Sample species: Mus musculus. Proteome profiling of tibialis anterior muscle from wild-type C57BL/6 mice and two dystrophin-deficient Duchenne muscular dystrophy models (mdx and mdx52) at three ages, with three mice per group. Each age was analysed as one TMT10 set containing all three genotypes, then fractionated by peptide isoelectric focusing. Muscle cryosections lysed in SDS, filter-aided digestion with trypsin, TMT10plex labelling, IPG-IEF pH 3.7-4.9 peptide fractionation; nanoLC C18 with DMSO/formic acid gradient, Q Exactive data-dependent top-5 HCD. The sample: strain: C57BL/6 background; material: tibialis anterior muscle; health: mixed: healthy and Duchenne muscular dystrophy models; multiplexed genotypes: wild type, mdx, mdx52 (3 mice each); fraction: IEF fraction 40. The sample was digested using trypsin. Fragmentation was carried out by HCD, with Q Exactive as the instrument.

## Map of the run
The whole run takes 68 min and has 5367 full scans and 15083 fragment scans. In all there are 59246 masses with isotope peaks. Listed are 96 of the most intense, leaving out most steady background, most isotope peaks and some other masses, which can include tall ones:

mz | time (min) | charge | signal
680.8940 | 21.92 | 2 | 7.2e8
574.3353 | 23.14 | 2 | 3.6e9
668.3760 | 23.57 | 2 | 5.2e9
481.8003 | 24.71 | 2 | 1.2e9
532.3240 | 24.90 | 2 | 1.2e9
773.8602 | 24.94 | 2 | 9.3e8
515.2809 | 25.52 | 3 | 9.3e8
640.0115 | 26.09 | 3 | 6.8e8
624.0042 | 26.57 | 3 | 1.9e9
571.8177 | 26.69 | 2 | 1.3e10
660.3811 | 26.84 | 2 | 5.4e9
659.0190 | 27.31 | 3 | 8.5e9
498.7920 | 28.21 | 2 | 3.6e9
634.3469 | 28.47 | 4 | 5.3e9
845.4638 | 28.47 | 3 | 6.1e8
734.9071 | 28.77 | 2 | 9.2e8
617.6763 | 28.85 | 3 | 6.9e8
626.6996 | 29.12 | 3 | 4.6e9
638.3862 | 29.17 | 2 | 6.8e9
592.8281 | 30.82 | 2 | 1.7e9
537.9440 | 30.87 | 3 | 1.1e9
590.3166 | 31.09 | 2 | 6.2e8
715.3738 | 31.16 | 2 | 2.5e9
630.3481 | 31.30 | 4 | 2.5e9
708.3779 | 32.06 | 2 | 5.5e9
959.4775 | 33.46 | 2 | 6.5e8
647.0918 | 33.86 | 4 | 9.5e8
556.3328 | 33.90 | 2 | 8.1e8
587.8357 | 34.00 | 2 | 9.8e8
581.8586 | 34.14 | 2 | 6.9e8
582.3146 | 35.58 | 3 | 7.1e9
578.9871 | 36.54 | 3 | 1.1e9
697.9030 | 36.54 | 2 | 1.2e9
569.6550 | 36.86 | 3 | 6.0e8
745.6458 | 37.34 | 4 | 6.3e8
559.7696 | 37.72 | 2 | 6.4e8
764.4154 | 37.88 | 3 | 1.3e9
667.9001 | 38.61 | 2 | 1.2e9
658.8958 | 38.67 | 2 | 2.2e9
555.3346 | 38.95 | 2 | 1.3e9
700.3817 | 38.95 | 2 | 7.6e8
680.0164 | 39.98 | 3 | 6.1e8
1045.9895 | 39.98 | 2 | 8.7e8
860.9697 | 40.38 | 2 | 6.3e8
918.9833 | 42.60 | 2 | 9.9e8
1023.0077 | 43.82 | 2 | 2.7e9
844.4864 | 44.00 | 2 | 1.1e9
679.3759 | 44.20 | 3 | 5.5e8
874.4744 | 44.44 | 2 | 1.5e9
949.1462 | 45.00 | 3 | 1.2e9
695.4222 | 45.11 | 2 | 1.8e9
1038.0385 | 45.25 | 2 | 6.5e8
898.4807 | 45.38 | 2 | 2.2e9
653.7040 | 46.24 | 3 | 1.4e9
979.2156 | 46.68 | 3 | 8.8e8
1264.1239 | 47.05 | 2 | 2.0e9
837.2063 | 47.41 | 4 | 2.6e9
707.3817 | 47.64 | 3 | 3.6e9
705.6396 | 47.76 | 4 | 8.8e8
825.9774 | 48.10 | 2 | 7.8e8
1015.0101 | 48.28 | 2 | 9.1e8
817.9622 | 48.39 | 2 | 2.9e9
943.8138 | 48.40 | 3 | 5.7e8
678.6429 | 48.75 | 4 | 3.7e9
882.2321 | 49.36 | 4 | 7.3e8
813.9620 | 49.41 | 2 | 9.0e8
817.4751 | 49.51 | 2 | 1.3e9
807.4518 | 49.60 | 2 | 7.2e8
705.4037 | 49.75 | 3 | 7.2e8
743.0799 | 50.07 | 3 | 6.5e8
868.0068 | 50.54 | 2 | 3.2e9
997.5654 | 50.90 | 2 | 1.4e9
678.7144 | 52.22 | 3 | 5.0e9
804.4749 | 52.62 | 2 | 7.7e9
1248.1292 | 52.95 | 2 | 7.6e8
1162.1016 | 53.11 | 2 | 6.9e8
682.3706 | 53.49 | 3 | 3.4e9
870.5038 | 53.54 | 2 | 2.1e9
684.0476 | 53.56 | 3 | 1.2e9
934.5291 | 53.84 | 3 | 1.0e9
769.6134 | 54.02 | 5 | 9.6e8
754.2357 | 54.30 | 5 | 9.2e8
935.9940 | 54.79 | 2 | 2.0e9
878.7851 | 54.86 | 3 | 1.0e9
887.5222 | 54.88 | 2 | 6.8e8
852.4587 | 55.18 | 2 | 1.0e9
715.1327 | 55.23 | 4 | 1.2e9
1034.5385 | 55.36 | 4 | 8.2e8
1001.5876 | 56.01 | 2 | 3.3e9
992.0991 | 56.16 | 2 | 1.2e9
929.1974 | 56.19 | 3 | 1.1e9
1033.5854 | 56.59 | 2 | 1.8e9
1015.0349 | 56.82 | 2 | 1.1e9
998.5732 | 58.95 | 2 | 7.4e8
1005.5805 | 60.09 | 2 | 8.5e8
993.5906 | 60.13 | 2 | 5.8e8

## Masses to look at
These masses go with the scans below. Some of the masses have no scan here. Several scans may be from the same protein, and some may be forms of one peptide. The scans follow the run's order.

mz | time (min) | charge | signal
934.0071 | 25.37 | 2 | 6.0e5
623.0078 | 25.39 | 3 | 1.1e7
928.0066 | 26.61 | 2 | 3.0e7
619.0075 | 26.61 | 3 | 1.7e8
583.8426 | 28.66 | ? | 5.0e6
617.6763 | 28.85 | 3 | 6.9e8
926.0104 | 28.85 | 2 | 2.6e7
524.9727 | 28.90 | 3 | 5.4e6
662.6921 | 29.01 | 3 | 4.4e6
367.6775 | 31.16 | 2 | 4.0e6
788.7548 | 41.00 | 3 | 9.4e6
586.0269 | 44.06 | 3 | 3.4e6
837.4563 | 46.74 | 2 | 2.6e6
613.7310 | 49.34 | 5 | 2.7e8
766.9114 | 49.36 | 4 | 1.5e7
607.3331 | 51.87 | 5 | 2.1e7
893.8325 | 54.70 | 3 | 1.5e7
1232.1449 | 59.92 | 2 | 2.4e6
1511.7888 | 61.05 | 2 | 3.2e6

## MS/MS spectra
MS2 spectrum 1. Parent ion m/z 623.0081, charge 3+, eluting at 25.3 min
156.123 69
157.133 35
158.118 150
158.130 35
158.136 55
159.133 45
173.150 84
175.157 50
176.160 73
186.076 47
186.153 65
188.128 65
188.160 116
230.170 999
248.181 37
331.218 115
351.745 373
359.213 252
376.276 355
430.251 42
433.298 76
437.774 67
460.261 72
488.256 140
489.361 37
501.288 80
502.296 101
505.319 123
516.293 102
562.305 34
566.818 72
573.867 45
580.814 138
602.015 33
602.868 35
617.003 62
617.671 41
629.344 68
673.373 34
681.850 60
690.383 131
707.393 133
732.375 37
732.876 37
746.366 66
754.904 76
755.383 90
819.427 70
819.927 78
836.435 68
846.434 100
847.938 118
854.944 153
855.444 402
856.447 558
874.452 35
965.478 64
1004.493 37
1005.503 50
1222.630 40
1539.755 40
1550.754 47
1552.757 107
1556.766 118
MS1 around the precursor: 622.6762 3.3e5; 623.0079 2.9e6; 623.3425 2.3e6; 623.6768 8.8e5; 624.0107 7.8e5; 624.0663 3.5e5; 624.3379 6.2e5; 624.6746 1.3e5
Interpreted peaks: 230.170 [whole tag], 331.218 [a(1)], 359.213 [b(1)], 376.276 [y(1)], 460.261 [a(2)], 488.256 [b(2)], 505.319 [y(2)], 516.293 [b(5)²⁺], 580.814 [b(6)²⁺], 617.003 [precursor-H2O³⁺], 673.373 [internal EGK(tmt)E], 681.850 [b(7)²⁺], 690.383 [y(7)²⁺], 707.393 [y(3)], 746.366 [b(8)²⁺], 754.904 [y(8)²⁺], 836.435 [y(4)], 965.478 [y(5)]
Hits: {"(tmt)-EEGK(tmt)EEW(ox)EK(tmt)": "good"}
Protein: Titin (Ttn, A2ASS6)

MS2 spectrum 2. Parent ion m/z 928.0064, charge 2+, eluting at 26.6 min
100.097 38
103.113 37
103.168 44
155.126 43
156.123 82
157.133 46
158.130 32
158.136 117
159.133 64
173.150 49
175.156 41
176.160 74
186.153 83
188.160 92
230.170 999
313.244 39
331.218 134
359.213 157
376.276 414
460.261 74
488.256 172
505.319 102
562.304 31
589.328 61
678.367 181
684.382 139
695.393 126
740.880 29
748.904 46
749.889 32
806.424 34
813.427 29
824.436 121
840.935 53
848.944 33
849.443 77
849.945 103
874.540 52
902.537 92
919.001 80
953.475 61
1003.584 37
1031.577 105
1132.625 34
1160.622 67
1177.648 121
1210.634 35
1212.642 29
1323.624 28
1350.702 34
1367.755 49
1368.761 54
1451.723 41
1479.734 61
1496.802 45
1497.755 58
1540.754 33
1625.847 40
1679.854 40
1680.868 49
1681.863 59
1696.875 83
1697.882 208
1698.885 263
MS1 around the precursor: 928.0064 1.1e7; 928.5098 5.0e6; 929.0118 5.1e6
Compared with scan 1, this peptide measures about 12.00 Da lighter. Shared peaks include that scan's b(1), b(2), y(1) and y(2). Shifted by that mass, divided by the ion's charge: that scan's y(3) to 695.393, y(4) to 824.436, y(5) to 953.475, y(7)²⁺ to 684.382, y(8)²⁺ to 748.904.
Interpreted peaks: 230.170 [whole tag], 331.218 [a(1)], 359.213 [b(1)], 376.276 [y(1)], 460.261 [a(2)], 488.256 [b(2)], 505.319 [y(2)], 678.367 [y(3)-NH3], 684.382 [y(7)²⁺], 695.393 [y(3)], 748.904 [y(8)²⁺], 806.424 [y(4)-H2O], 824.436 [y(4)], 874.540 [a(4)], 902.537 [b(4)], 919.001 [precursor-H2O²⁺], 953.475 [y(5)], 1003.584 [a(5)], 1031.577 [b(5)], 1132.625 [a(6)], 1160.622 [b(6)], 1350.702 [b(7)], 1367.755 [y(7)], 1368.761 [y(7) isotope], 1479.734 [b(8)], 1496.802 [y(8)]
Hits: {"(tmt)-EEGK(tmt)EEW(kyn)EK(tmt)": "good"}
Protein: Titin (Ttn, A2ASS6)

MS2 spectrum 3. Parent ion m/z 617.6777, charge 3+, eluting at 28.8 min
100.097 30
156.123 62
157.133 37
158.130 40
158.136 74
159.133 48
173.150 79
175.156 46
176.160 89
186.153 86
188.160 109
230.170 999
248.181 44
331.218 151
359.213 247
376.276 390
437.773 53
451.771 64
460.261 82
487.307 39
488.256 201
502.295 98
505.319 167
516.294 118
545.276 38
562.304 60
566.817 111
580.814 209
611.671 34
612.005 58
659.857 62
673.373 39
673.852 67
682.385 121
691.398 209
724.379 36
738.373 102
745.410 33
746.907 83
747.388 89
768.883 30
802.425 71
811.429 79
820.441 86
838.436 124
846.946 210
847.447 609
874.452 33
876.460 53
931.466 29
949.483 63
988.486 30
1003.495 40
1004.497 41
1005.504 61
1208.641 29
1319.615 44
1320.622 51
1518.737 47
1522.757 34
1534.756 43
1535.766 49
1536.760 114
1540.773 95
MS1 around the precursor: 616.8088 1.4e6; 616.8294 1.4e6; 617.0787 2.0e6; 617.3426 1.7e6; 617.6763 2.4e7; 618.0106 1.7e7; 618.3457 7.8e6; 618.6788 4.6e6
Compared with scan 2, this peptide measures about 3.99 Da lighter. Recurring here: that scan's b(1), b(2), y(1) and y(2). Moved by the same mass, divided by the ion's charge: that scan's y(3) to 691.398, y(4) to 820.441, y(5) to 949.483, y(7)²⁺ to 682.385, y(8)²⁺ to 746.907.
Interpreted peaks: 230.170 [whole tag], 331.218 [a(1)], 359.213 [b(1)], 376.276 [y(1)], 451.771 [b(4)²⁺], 460.261 [a(2)], 487.307 [y(2)-H2O], 488.256 [b(2)], 505.319 [y(2)], 516.294 [b(5)²⁺], 545.276 [b(3)], 580.814 [b(6)²⁺], 611.671 [precursor-H2O³⁺], 612.005 [precursor-NH3³⁺], 673.373 [y(7)-H2O²⁺], 673.852 [b(7)²⁺], 682.385 [y(7)²⁺], 691.398 [y(3)], 738.373 [b(8)²⁺], 746.907 [y(8)²⁺], 802.425 [y(4)-H2O], 820.441 [y(4)], 931.466 [y(5)-H2O], 949.483 [y(5)]
Hits: {"(tmt)-EEGK(tmt)EEWEK(tmt)": "firm"}
Protein: Titin (Ttn, A2ASS6)

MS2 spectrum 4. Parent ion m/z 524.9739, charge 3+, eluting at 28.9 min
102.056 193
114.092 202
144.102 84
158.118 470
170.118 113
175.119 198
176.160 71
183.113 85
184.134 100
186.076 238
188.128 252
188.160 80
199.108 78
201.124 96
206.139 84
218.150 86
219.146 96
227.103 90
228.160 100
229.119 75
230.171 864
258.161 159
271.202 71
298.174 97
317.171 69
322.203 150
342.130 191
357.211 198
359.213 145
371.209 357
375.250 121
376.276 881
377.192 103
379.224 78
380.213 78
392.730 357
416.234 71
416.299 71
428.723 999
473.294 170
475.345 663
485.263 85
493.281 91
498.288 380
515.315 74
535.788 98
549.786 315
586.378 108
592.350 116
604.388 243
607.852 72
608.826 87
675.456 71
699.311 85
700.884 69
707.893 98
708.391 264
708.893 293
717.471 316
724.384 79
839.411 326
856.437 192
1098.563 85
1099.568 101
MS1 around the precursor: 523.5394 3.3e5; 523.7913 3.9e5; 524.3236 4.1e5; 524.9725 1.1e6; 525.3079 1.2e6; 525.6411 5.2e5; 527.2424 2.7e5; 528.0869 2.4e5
Interpreted peaks: 102.056 [imm. E], 199.108 [internal PE-CO], 201.124 [internal DL-CO], 227.103 [internal PE], 229.119 [internal DL], 230.171 [whole tag], 258.161 [b(2)²⁺], 298.174 [b(3)-NH3²⁺], 342.130 [internal PED], 359.213 [b(1)], 371.209 [b(4)²⁺], 376.276 [y(1)], 428.723 [b(5)²⁺], 475.345 [y(2)], 485.263 [b(6)²⁺], 498.288 [b(2)-NH3], 515.315 [b(2)], 549.786 [b(7)²⁺], 586.378 [y(3)-H2O], 604.388 [y(3)], 607.852 [y(8)²⁺], 717.471 [y(4)], 724.384 [b(4)-NH3], 839.411 [b(5)-NH3], 856.437 [b(5)], 1098.563 [b(7)], 1099.568 [b(7) isotope]
Hits: {"(tmt)-ERPEDLEVK(tmt)": "firm"}
Protein: Titin (Ttn, A2ASS6)

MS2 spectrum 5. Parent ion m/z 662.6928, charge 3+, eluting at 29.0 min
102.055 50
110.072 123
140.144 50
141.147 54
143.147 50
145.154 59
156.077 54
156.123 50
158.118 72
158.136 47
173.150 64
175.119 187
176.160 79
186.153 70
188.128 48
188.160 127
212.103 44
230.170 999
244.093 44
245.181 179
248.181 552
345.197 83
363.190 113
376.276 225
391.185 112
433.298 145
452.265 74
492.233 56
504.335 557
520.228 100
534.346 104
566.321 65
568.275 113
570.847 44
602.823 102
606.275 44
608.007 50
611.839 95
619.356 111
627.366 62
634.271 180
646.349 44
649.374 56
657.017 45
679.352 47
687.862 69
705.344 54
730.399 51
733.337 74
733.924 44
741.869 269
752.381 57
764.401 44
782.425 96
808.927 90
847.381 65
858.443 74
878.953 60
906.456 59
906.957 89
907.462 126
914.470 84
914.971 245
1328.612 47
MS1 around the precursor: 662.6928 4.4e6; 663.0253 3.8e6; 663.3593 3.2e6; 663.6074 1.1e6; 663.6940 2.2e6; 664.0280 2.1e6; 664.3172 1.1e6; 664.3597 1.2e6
Interpreted peaks: 102.055 [imm. E], 230.170 [whole tag], 244.093 [internal DAG], 376.276 [y(1)], 433.298 [y(2)], 504.335 [y(3)], 602.823 [b(6)²⁺], 606.275 [a(3)], 619.356 [y(4)], 627.366 [y(7)²⁺], 634.271 [b(3)], 657.017 [precursor-NH3³⁺], 705.344 [a(4)], 733.337 [b(4)], 741.869 [b(8)²⁺], 782.425 [y(5)], 847.381 [b(5)]
Hits: {"(tmt)-C(cam)EN(deam)VNK(tmt)YDAGK(tmt)": "tentative"}
Protein: Titin (Ttn, A2ASS6), if the peptide is right

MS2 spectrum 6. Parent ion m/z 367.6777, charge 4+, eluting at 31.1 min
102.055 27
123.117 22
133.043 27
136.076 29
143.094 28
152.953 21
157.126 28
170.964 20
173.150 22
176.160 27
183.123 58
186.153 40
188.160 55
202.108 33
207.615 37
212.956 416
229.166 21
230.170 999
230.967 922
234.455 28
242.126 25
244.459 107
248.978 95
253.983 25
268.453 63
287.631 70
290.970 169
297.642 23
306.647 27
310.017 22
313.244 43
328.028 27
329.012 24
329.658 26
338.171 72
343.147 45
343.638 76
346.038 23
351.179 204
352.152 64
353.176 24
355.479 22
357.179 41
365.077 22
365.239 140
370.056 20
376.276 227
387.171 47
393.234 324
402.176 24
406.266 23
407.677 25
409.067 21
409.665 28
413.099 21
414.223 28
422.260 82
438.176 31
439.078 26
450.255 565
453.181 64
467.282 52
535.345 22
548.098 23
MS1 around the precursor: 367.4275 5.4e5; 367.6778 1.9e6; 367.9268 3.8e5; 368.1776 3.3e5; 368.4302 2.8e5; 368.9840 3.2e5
Interpreted peaks: 133.043 [imm. C(cam)], 136.076 [imm. Y], 230.170 [whole tag], 343.147 [y(3)-H2O²⁺], 343.638 [y(3)-NH3²⁺], 352.152 [y(3)²⁺], 365.239 [a(1)], 370.056 [internal SDE(ca)], 376.276 [y(1)], 393.234 [b(1)], 409.665 [y(4)²⁺], 422.260 [a(2)], 450.255 [b(2)], 453.181 [y(5)²⁺], 535.345 [a(3)]
Hits: {"(tmt)-YGISDEC(cam)K(tmt) + a calcium ion in place of two protons (+37.947 Da) (site open)": "good"}
Protein: Titin (Ttn, A2ASS6)

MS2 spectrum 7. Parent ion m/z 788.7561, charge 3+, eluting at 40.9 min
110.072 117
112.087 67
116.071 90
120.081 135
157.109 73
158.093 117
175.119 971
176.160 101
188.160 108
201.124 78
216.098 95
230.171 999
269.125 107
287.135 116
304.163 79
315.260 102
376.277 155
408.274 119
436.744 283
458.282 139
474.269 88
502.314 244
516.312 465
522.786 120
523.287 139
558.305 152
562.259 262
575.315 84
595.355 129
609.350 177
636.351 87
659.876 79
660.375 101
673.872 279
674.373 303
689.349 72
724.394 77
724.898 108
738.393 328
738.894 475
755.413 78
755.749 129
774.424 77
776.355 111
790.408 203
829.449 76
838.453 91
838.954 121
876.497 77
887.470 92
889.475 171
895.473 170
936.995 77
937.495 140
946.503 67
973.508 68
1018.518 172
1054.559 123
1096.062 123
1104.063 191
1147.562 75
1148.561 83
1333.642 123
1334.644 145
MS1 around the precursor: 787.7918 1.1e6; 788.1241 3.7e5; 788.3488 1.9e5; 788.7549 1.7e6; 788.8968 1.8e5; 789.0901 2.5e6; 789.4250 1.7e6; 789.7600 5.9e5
Interpreted peaks: 112.087 [imm. R-NH3], 157.109 [y(1)-H2O], 158.093 [y(1)-NH3], 175.119 [y(1)], 201.124 [internal VT], 216.098 [internal TN], 230.171 [whole tag], 287.135 [y(2)-NH3], 304.163 [y(2)], 408.274 [b(2)²⁺], 458.282 [b(1)], 474.269 [y(4)], 516.312 [b(4)²⁺], 575.315 [y(5)], 609.350 [b(5)²⁺], 673.872 [b(6)²⁺], 674.373 [b(6)²⁺ isotope], 738.393 [b(7)²⁺], 738.894 [b(7)²⁺ isotope], 790.408 [y(7)], 829.449 [b(9)-H2O²⁺], 838.453 [b(9)²⁺], 838.954 [b(9)²⁺ isotope], 889.475 [y(8)], 895.473 [b(10)²⁺], 936.995 [b(11)-H2O²⁺], 937.495 [b(11)-H2O²⁺ isotope], 1018.518 [y(9)], 1147.562 [y(10)], 1148.561 [y(10) isotope], 1333.642 [y(11)], 1334.644 [y(11) isotope]
Hits: {"(tmt)-K(succ)K(tmt)SEWEEVTNTAVER": "good"}
Protein: Titin (Ttn, A2ASS6)

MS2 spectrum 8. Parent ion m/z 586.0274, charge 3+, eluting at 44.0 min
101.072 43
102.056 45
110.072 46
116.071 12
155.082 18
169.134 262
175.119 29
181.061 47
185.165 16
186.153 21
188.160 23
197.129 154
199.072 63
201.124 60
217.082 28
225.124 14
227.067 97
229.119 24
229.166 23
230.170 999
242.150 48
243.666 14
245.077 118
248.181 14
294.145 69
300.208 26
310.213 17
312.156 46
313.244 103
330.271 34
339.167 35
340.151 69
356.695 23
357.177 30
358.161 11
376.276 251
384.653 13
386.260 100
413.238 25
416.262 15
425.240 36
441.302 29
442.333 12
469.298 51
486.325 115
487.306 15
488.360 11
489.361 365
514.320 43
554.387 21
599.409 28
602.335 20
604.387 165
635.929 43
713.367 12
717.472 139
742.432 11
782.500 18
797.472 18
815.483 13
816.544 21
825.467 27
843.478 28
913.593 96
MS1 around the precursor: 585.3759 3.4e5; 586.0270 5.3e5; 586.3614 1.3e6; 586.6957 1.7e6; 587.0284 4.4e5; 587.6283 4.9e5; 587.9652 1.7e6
Interpreted peaks: 101.072 [imm. Q], 102.056 [a(1)], 217.082 [a(2)], 227.067 [b(2)-H2O], 230.170 [whole tag], 245.077 [b(2)], 310.213 [internal PVL], 340.151 [b(3)-H2O], 357.177 [internal DLQ], 358.161 [b(3)], 376.276 [y(1)], 413.238 [b(5)-H2O²⁺], 425.240 [internal PVLD], 489.361 [y(2)], 554.387 [internal K(tmt)PV], 599.409 [internal LQK(tmt)], 604.387 [y(3)], 635.929 [y(7)²⁺], 717.472 [y(4)], 815.483 [a(5)], 816.544 [y(5)], 825.467 [b(5)-H2O], 843.478 [b(5)], 913.593 [y(6)]
Hits: {"EDLQK(tmt)PVLDLK(tmt)": "firm"}
Protein: Titin (Ttn, A2ASS6)

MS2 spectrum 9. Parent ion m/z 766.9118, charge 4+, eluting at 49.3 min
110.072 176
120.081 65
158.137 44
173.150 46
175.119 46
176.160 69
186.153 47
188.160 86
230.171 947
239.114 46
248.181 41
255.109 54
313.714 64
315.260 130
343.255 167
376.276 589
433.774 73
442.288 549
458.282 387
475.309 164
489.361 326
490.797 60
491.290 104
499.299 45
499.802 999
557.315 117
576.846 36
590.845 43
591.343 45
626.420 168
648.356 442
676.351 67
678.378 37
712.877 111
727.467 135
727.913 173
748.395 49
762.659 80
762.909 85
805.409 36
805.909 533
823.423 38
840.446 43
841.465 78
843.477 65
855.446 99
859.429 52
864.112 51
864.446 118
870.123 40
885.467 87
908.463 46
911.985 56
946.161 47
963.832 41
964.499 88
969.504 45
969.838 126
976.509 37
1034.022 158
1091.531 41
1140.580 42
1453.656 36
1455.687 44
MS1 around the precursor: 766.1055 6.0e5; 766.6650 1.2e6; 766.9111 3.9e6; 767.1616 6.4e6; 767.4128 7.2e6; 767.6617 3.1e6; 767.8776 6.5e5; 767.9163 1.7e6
Interpreted peaks: 110.072 [imm. H], 120.081 [imm. F], 230.171 [whole tag], 239.114 [internal TH], 313.714 [y(3)²⁺], 315.260 [a(1)], 343.255 [b(1)], 376.276 [y(1)], 433.774 [y(5)-NH3²⁺], 442.288 [y(5)²⁺], 458.282 [b(2)], 489.361 [y(2)], 490.797 [y(6)-H2O²⁺], 491.290 [y(6)-NH3²⁺], 499.802 [y(6)²⁺], 557.315 [y(7)²⁺], 590.845 [b(5)²⁺], 591.343 [b(5)²⁺ isotope], 626.420 [y(3)], 648.356 [b(6)²⁺], 676.351 [b(3)], 678.378 [y(9)²⁺], 712.877 [b(7)²⁺], 727.467 [y(4)], 727.913 [y(10)²⁺], 748.395 [b(8)²⁺], 762.659 [precursor-NH3⁴⁺], 762.909 [precursor-NH3⁴⁺ isotope], 805.409 [b(4)-H2O], 805.909 [b(9)²⁺], 823.423 [b(4)], 855.446 [b(10)²⁺], 859.429 [b(17)³⁺], 885.467 [y(13)²⁺], 911.985 [b(11)²⁺], 976.509 [b(12)²⁺], 1034.022 [b(13)²⁺], 1091.531 [b(14)²⁺]
Hits: {"(tmt)-IDW(diox)FK(tmt)DEADVLEDDRTHIK(tmt)": "good"}
Protein: Titin (Ttn, A2ASS6)

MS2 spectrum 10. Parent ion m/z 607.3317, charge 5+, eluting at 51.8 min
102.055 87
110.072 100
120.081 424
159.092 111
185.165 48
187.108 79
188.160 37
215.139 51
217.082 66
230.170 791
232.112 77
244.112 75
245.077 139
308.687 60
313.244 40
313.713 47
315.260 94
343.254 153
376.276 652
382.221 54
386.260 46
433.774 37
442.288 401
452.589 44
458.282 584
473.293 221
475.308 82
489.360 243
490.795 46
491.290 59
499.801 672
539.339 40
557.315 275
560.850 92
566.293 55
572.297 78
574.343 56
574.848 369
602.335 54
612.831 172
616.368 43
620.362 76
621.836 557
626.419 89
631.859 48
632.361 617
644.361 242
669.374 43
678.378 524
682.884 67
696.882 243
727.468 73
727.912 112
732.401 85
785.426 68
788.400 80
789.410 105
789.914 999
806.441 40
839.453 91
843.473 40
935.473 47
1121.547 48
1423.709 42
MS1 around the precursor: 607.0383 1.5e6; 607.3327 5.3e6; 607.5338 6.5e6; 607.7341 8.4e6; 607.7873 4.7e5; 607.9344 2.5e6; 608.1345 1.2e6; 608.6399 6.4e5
Relative to scan 9, the neutral mass is about 32.00 Da lighter. The peaks in common include scan 9's y(3), y(3)²⁺, y(4), y(5)²⁺, y(6)²⁺, y(7)²⁺, y(9)²⁺ and y(10)²⁺. Moved by the same mass, divided by the ion's charge: scan 9's b(3) to 644.361, b(5)²⁺ to 574.848, b(6)²⁺ to 632.361, b(7)²⁺ to 696.882, b(8)²⁺ to 732.401.
Interpreted peaks: 102.055 [imm. E], 110.072 [imm. H], 120.081 [imm. F], 159.092 [imm. W], 217.082 [internal DE-CO], 230.170 [whole tag], 245.077 [internal DE], 313.713 [y(3)²⁺], 315.260 [a(1)], 343.254 [b(1)], 376.276 [y(1)], 433.774 [y(5)-NH3²⁺], 442.288 [y(5)²⁺], 452.589 [y(9)³⁺], 458.282 [b(2)], 473.293 [internal K(tmt)D], 489.360 [y(2)], 490.795 [y(6)-H2O²⁺], 491.290 [y(6)-NH3²⁺], 499.801 [y(6)²⁺], 557.315 [y(7)²⁺], 574.848 [b(5)²⁺], 602.335 [internal K(tmt)DE], 612.831 [y(8)-H2O²⁺], 616.368 [a(3)], 620.362 [internal FK(tmt)D], 621.836 [y(8)²⁺], 626.419 [y(3)], 632.361 [b(6)²⁺], 644.361 [b(3)], 669.374 [y(9)-H2O²⁺], 678.378 [y(9)²⁺], 696.882 [b(7)²⁺], 727.468 [y(4)], 727.912 [y(10)²⁺], 732.401 [b(8)²⁺], 785.426 [y(11)²⁺], 789.914 [b(9)²⁺], 806.441 [internal DWFK(tmt)], 839.453 [b(10)²⁺]
Hits: {"(tmt)-IDWFK(tmt)DEADVLEDDRTHIK(tmt)": "firm"}
Protein: Titin (Ttn, A2ASS6)

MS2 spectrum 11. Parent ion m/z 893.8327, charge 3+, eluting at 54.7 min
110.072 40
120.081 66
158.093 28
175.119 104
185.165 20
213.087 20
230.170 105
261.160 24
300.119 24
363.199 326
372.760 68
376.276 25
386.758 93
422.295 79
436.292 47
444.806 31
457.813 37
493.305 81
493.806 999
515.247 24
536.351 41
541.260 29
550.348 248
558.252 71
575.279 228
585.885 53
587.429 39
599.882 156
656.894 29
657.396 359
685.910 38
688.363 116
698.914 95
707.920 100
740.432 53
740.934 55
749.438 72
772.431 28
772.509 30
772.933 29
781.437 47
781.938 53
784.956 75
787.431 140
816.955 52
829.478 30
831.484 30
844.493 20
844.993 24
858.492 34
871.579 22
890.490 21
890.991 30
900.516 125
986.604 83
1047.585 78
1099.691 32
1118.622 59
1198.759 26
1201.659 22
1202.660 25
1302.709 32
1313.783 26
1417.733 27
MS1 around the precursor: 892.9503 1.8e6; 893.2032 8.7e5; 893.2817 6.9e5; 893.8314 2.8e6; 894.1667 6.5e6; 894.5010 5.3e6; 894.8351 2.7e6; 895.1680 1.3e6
Interpreted peaks: 120.081 [imm. F], 158.093 [y(1)-NH3], 175.119 [y(1)], 213.087 [internal PN(deam)], 230.170 [whole tag], 261.160 [internal FL], 300.119 [internal PN(deam)S], 363.199 [y(3)], 386.758 [b(3)²⁺], 436.292 [b(4)²⁺], 493.806 [b(5)²⁺], 550.348 [b(6)²⁺], 558.252 [y(5)-NH3], 575.279 [y(5)], 587.429 [b(1)], 599.882 [b(7)²⁺], 657.396 [b(8)²⁺], 688.363 [y(6)], 698.914 [b(9)-H2O²⁺], 707.920 [b(9)²⁺], 772.431 [b(10)-H2O²⁺], 772.509 [b(3)], 772.933 [b(10)-H2O²⁺ isotope], 781.437 [b(10)²⁺], 781.938 [b(10)²⁺ isotope], 787.431 [y(7)], 816.955 [b(11)²⁺], 871.579 [b(4)], 890.490 [b(12)²⁺], 890.991 [b(12)²⁺ isotope], 900.516 [y(8)], 986.604 [b(5)], 1047.585 [y(9)], 1099.691 [b(6)], 1118.622 [y(10)], 1198.759 [b(7)], 1201.659 [y(11)-CH4SO], 1202.660 [b(18)²⁺], 1302.709 [y(12)-CH4SO], 1313.783 [b(8)], 1417.733 [y(13)-CH4SO]
Hits: {"(tmt)-K(tmt)GQVDLVDTM(ox)AFLVIPN(deam)STR": "firm"}
Protein: Titin (Ttn, A2ASS6)

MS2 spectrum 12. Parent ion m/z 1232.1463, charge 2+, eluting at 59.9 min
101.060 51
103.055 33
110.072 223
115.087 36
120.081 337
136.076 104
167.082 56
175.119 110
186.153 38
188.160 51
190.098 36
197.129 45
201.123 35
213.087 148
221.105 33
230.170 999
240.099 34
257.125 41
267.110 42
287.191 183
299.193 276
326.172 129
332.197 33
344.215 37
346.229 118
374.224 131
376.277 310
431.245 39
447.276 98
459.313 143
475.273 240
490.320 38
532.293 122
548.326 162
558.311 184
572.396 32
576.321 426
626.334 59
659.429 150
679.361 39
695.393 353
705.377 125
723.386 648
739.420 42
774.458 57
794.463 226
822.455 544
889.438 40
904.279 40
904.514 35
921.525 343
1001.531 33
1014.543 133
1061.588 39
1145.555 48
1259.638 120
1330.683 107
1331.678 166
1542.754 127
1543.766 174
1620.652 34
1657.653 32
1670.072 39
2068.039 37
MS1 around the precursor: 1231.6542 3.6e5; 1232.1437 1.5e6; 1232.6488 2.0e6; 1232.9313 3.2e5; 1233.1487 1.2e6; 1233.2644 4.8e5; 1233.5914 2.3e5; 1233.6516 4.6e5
Interpreted peaks: 120.081 [imm. F], 136.076 [imm. Y], 175.119 [y(1)], 197.129 [internal VP], 201.123 [internal IS], 213.087 [internal PD], 230.170 [whole tag], 257.125 [internal QQ], 287.191 [b(1)], 326.172 [internal PDL], 346.229 [a(2)], 374.224 [b(2)], 447.276 [a(3)], 475.273 [b(3)], 548.326 [a(4)], 558.311 [b(4)-H2O], 576.321 [b(4)], 695.393 [a(5)], 705.377 [b(5)-H2O], 723.386 [b(5)], 794.463 [a(6)], 822.455 [b(6)], 921.525 [b(7)], 1330.683 [y(10)], 1331.678 [y(10) isotope], 1542.754 [y(12)], 1543.766 [y(12) isotope]
Hits: {"(tmt)-GSTTFVVPDLISEQQYFFR": "firm"}
Protein: Titin (Ttn, A2ASS6)

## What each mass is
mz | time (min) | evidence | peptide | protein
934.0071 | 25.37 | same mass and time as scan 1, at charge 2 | (tmt)-EEGK(tmt)EEW(ox)EK(tmt) | Ttn
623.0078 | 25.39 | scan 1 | (tmt)-EEGK(tmt)EEW(ox)EK(tmt) | Ttn
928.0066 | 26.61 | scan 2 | (tmt)-EEGK(tmt)EEW(kyn)EK(tmt) | Ttn
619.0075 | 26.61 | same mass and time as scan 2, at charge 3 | (tmt)-EEGK(tmt)EEW(kyn)EK(tmt) | Ttn
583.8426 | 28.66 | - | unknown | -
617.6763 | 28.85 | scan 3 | (tmt)-EEGK(tmt)EEWEK(tmt) | Ttn
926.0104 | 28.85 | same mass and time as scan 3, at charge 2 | (tmt)-EEGK(tmt)EEWEK(tmt) | Ttn
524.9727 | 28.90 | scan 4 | (tmt)-ERPEDLEVK(tmt) | Ttn
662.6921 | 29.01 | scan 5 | (tmt)-C(cam)EN(deam)VNK(tmt)YDAGK(tmt) (only a guess) | Ttn, if the peptide is right
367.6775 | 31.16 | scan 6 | (tmt)-YGISDEC(cam)K(tmt) with a calcium ion in place of two protons (+37.947 Da); the site is not settled | Ttn
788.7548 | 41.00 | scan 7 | (tmt)-K(succ)K(tmt)SEWEEVTNTAVER | Ttn
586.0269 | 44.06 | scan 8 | EDLQK(tmt)PVLDLK(tmt) | Ttn
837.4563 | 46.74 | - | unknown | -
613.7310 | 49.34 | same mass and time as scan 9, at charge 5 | (tmt)-IDW(diox)FK(tmt)DEADVLEDDRTHIK(tmt) | Ttn
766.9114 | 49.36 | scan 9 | (tmt)-IDW(diox)FK(tmt)DEADVLEDDRTHIK(tmt) | Ttn
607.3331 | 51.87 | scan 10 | (tmt)-IDWFK(tmt)DEADVLEDDRTHIK(tmt) | Ttn
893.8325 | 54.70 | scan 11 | (tmt)-K(tmt)GQVDLVDTM(ox)AFLVIPN(deam)STR | Ttn
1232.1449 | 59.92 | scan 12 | (tmt)-GSTTFVVPDLISEQQYFFR | Ttn
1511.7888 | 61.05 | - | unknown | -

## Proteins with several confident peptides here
- Scans 1, 2, 3, 4, 6, 7, 8, 9, 10, 11 and 12: 8 peptides of Titin (Ttn, A2ASS6). These scans cover residues 17331-17345, 17368-17375, 17755-17773, 18250-18258, 18507-18515, 18639-18657, 19985-19995 and 20440-20459 of its 35213 residues. Scan 5 may belong here too.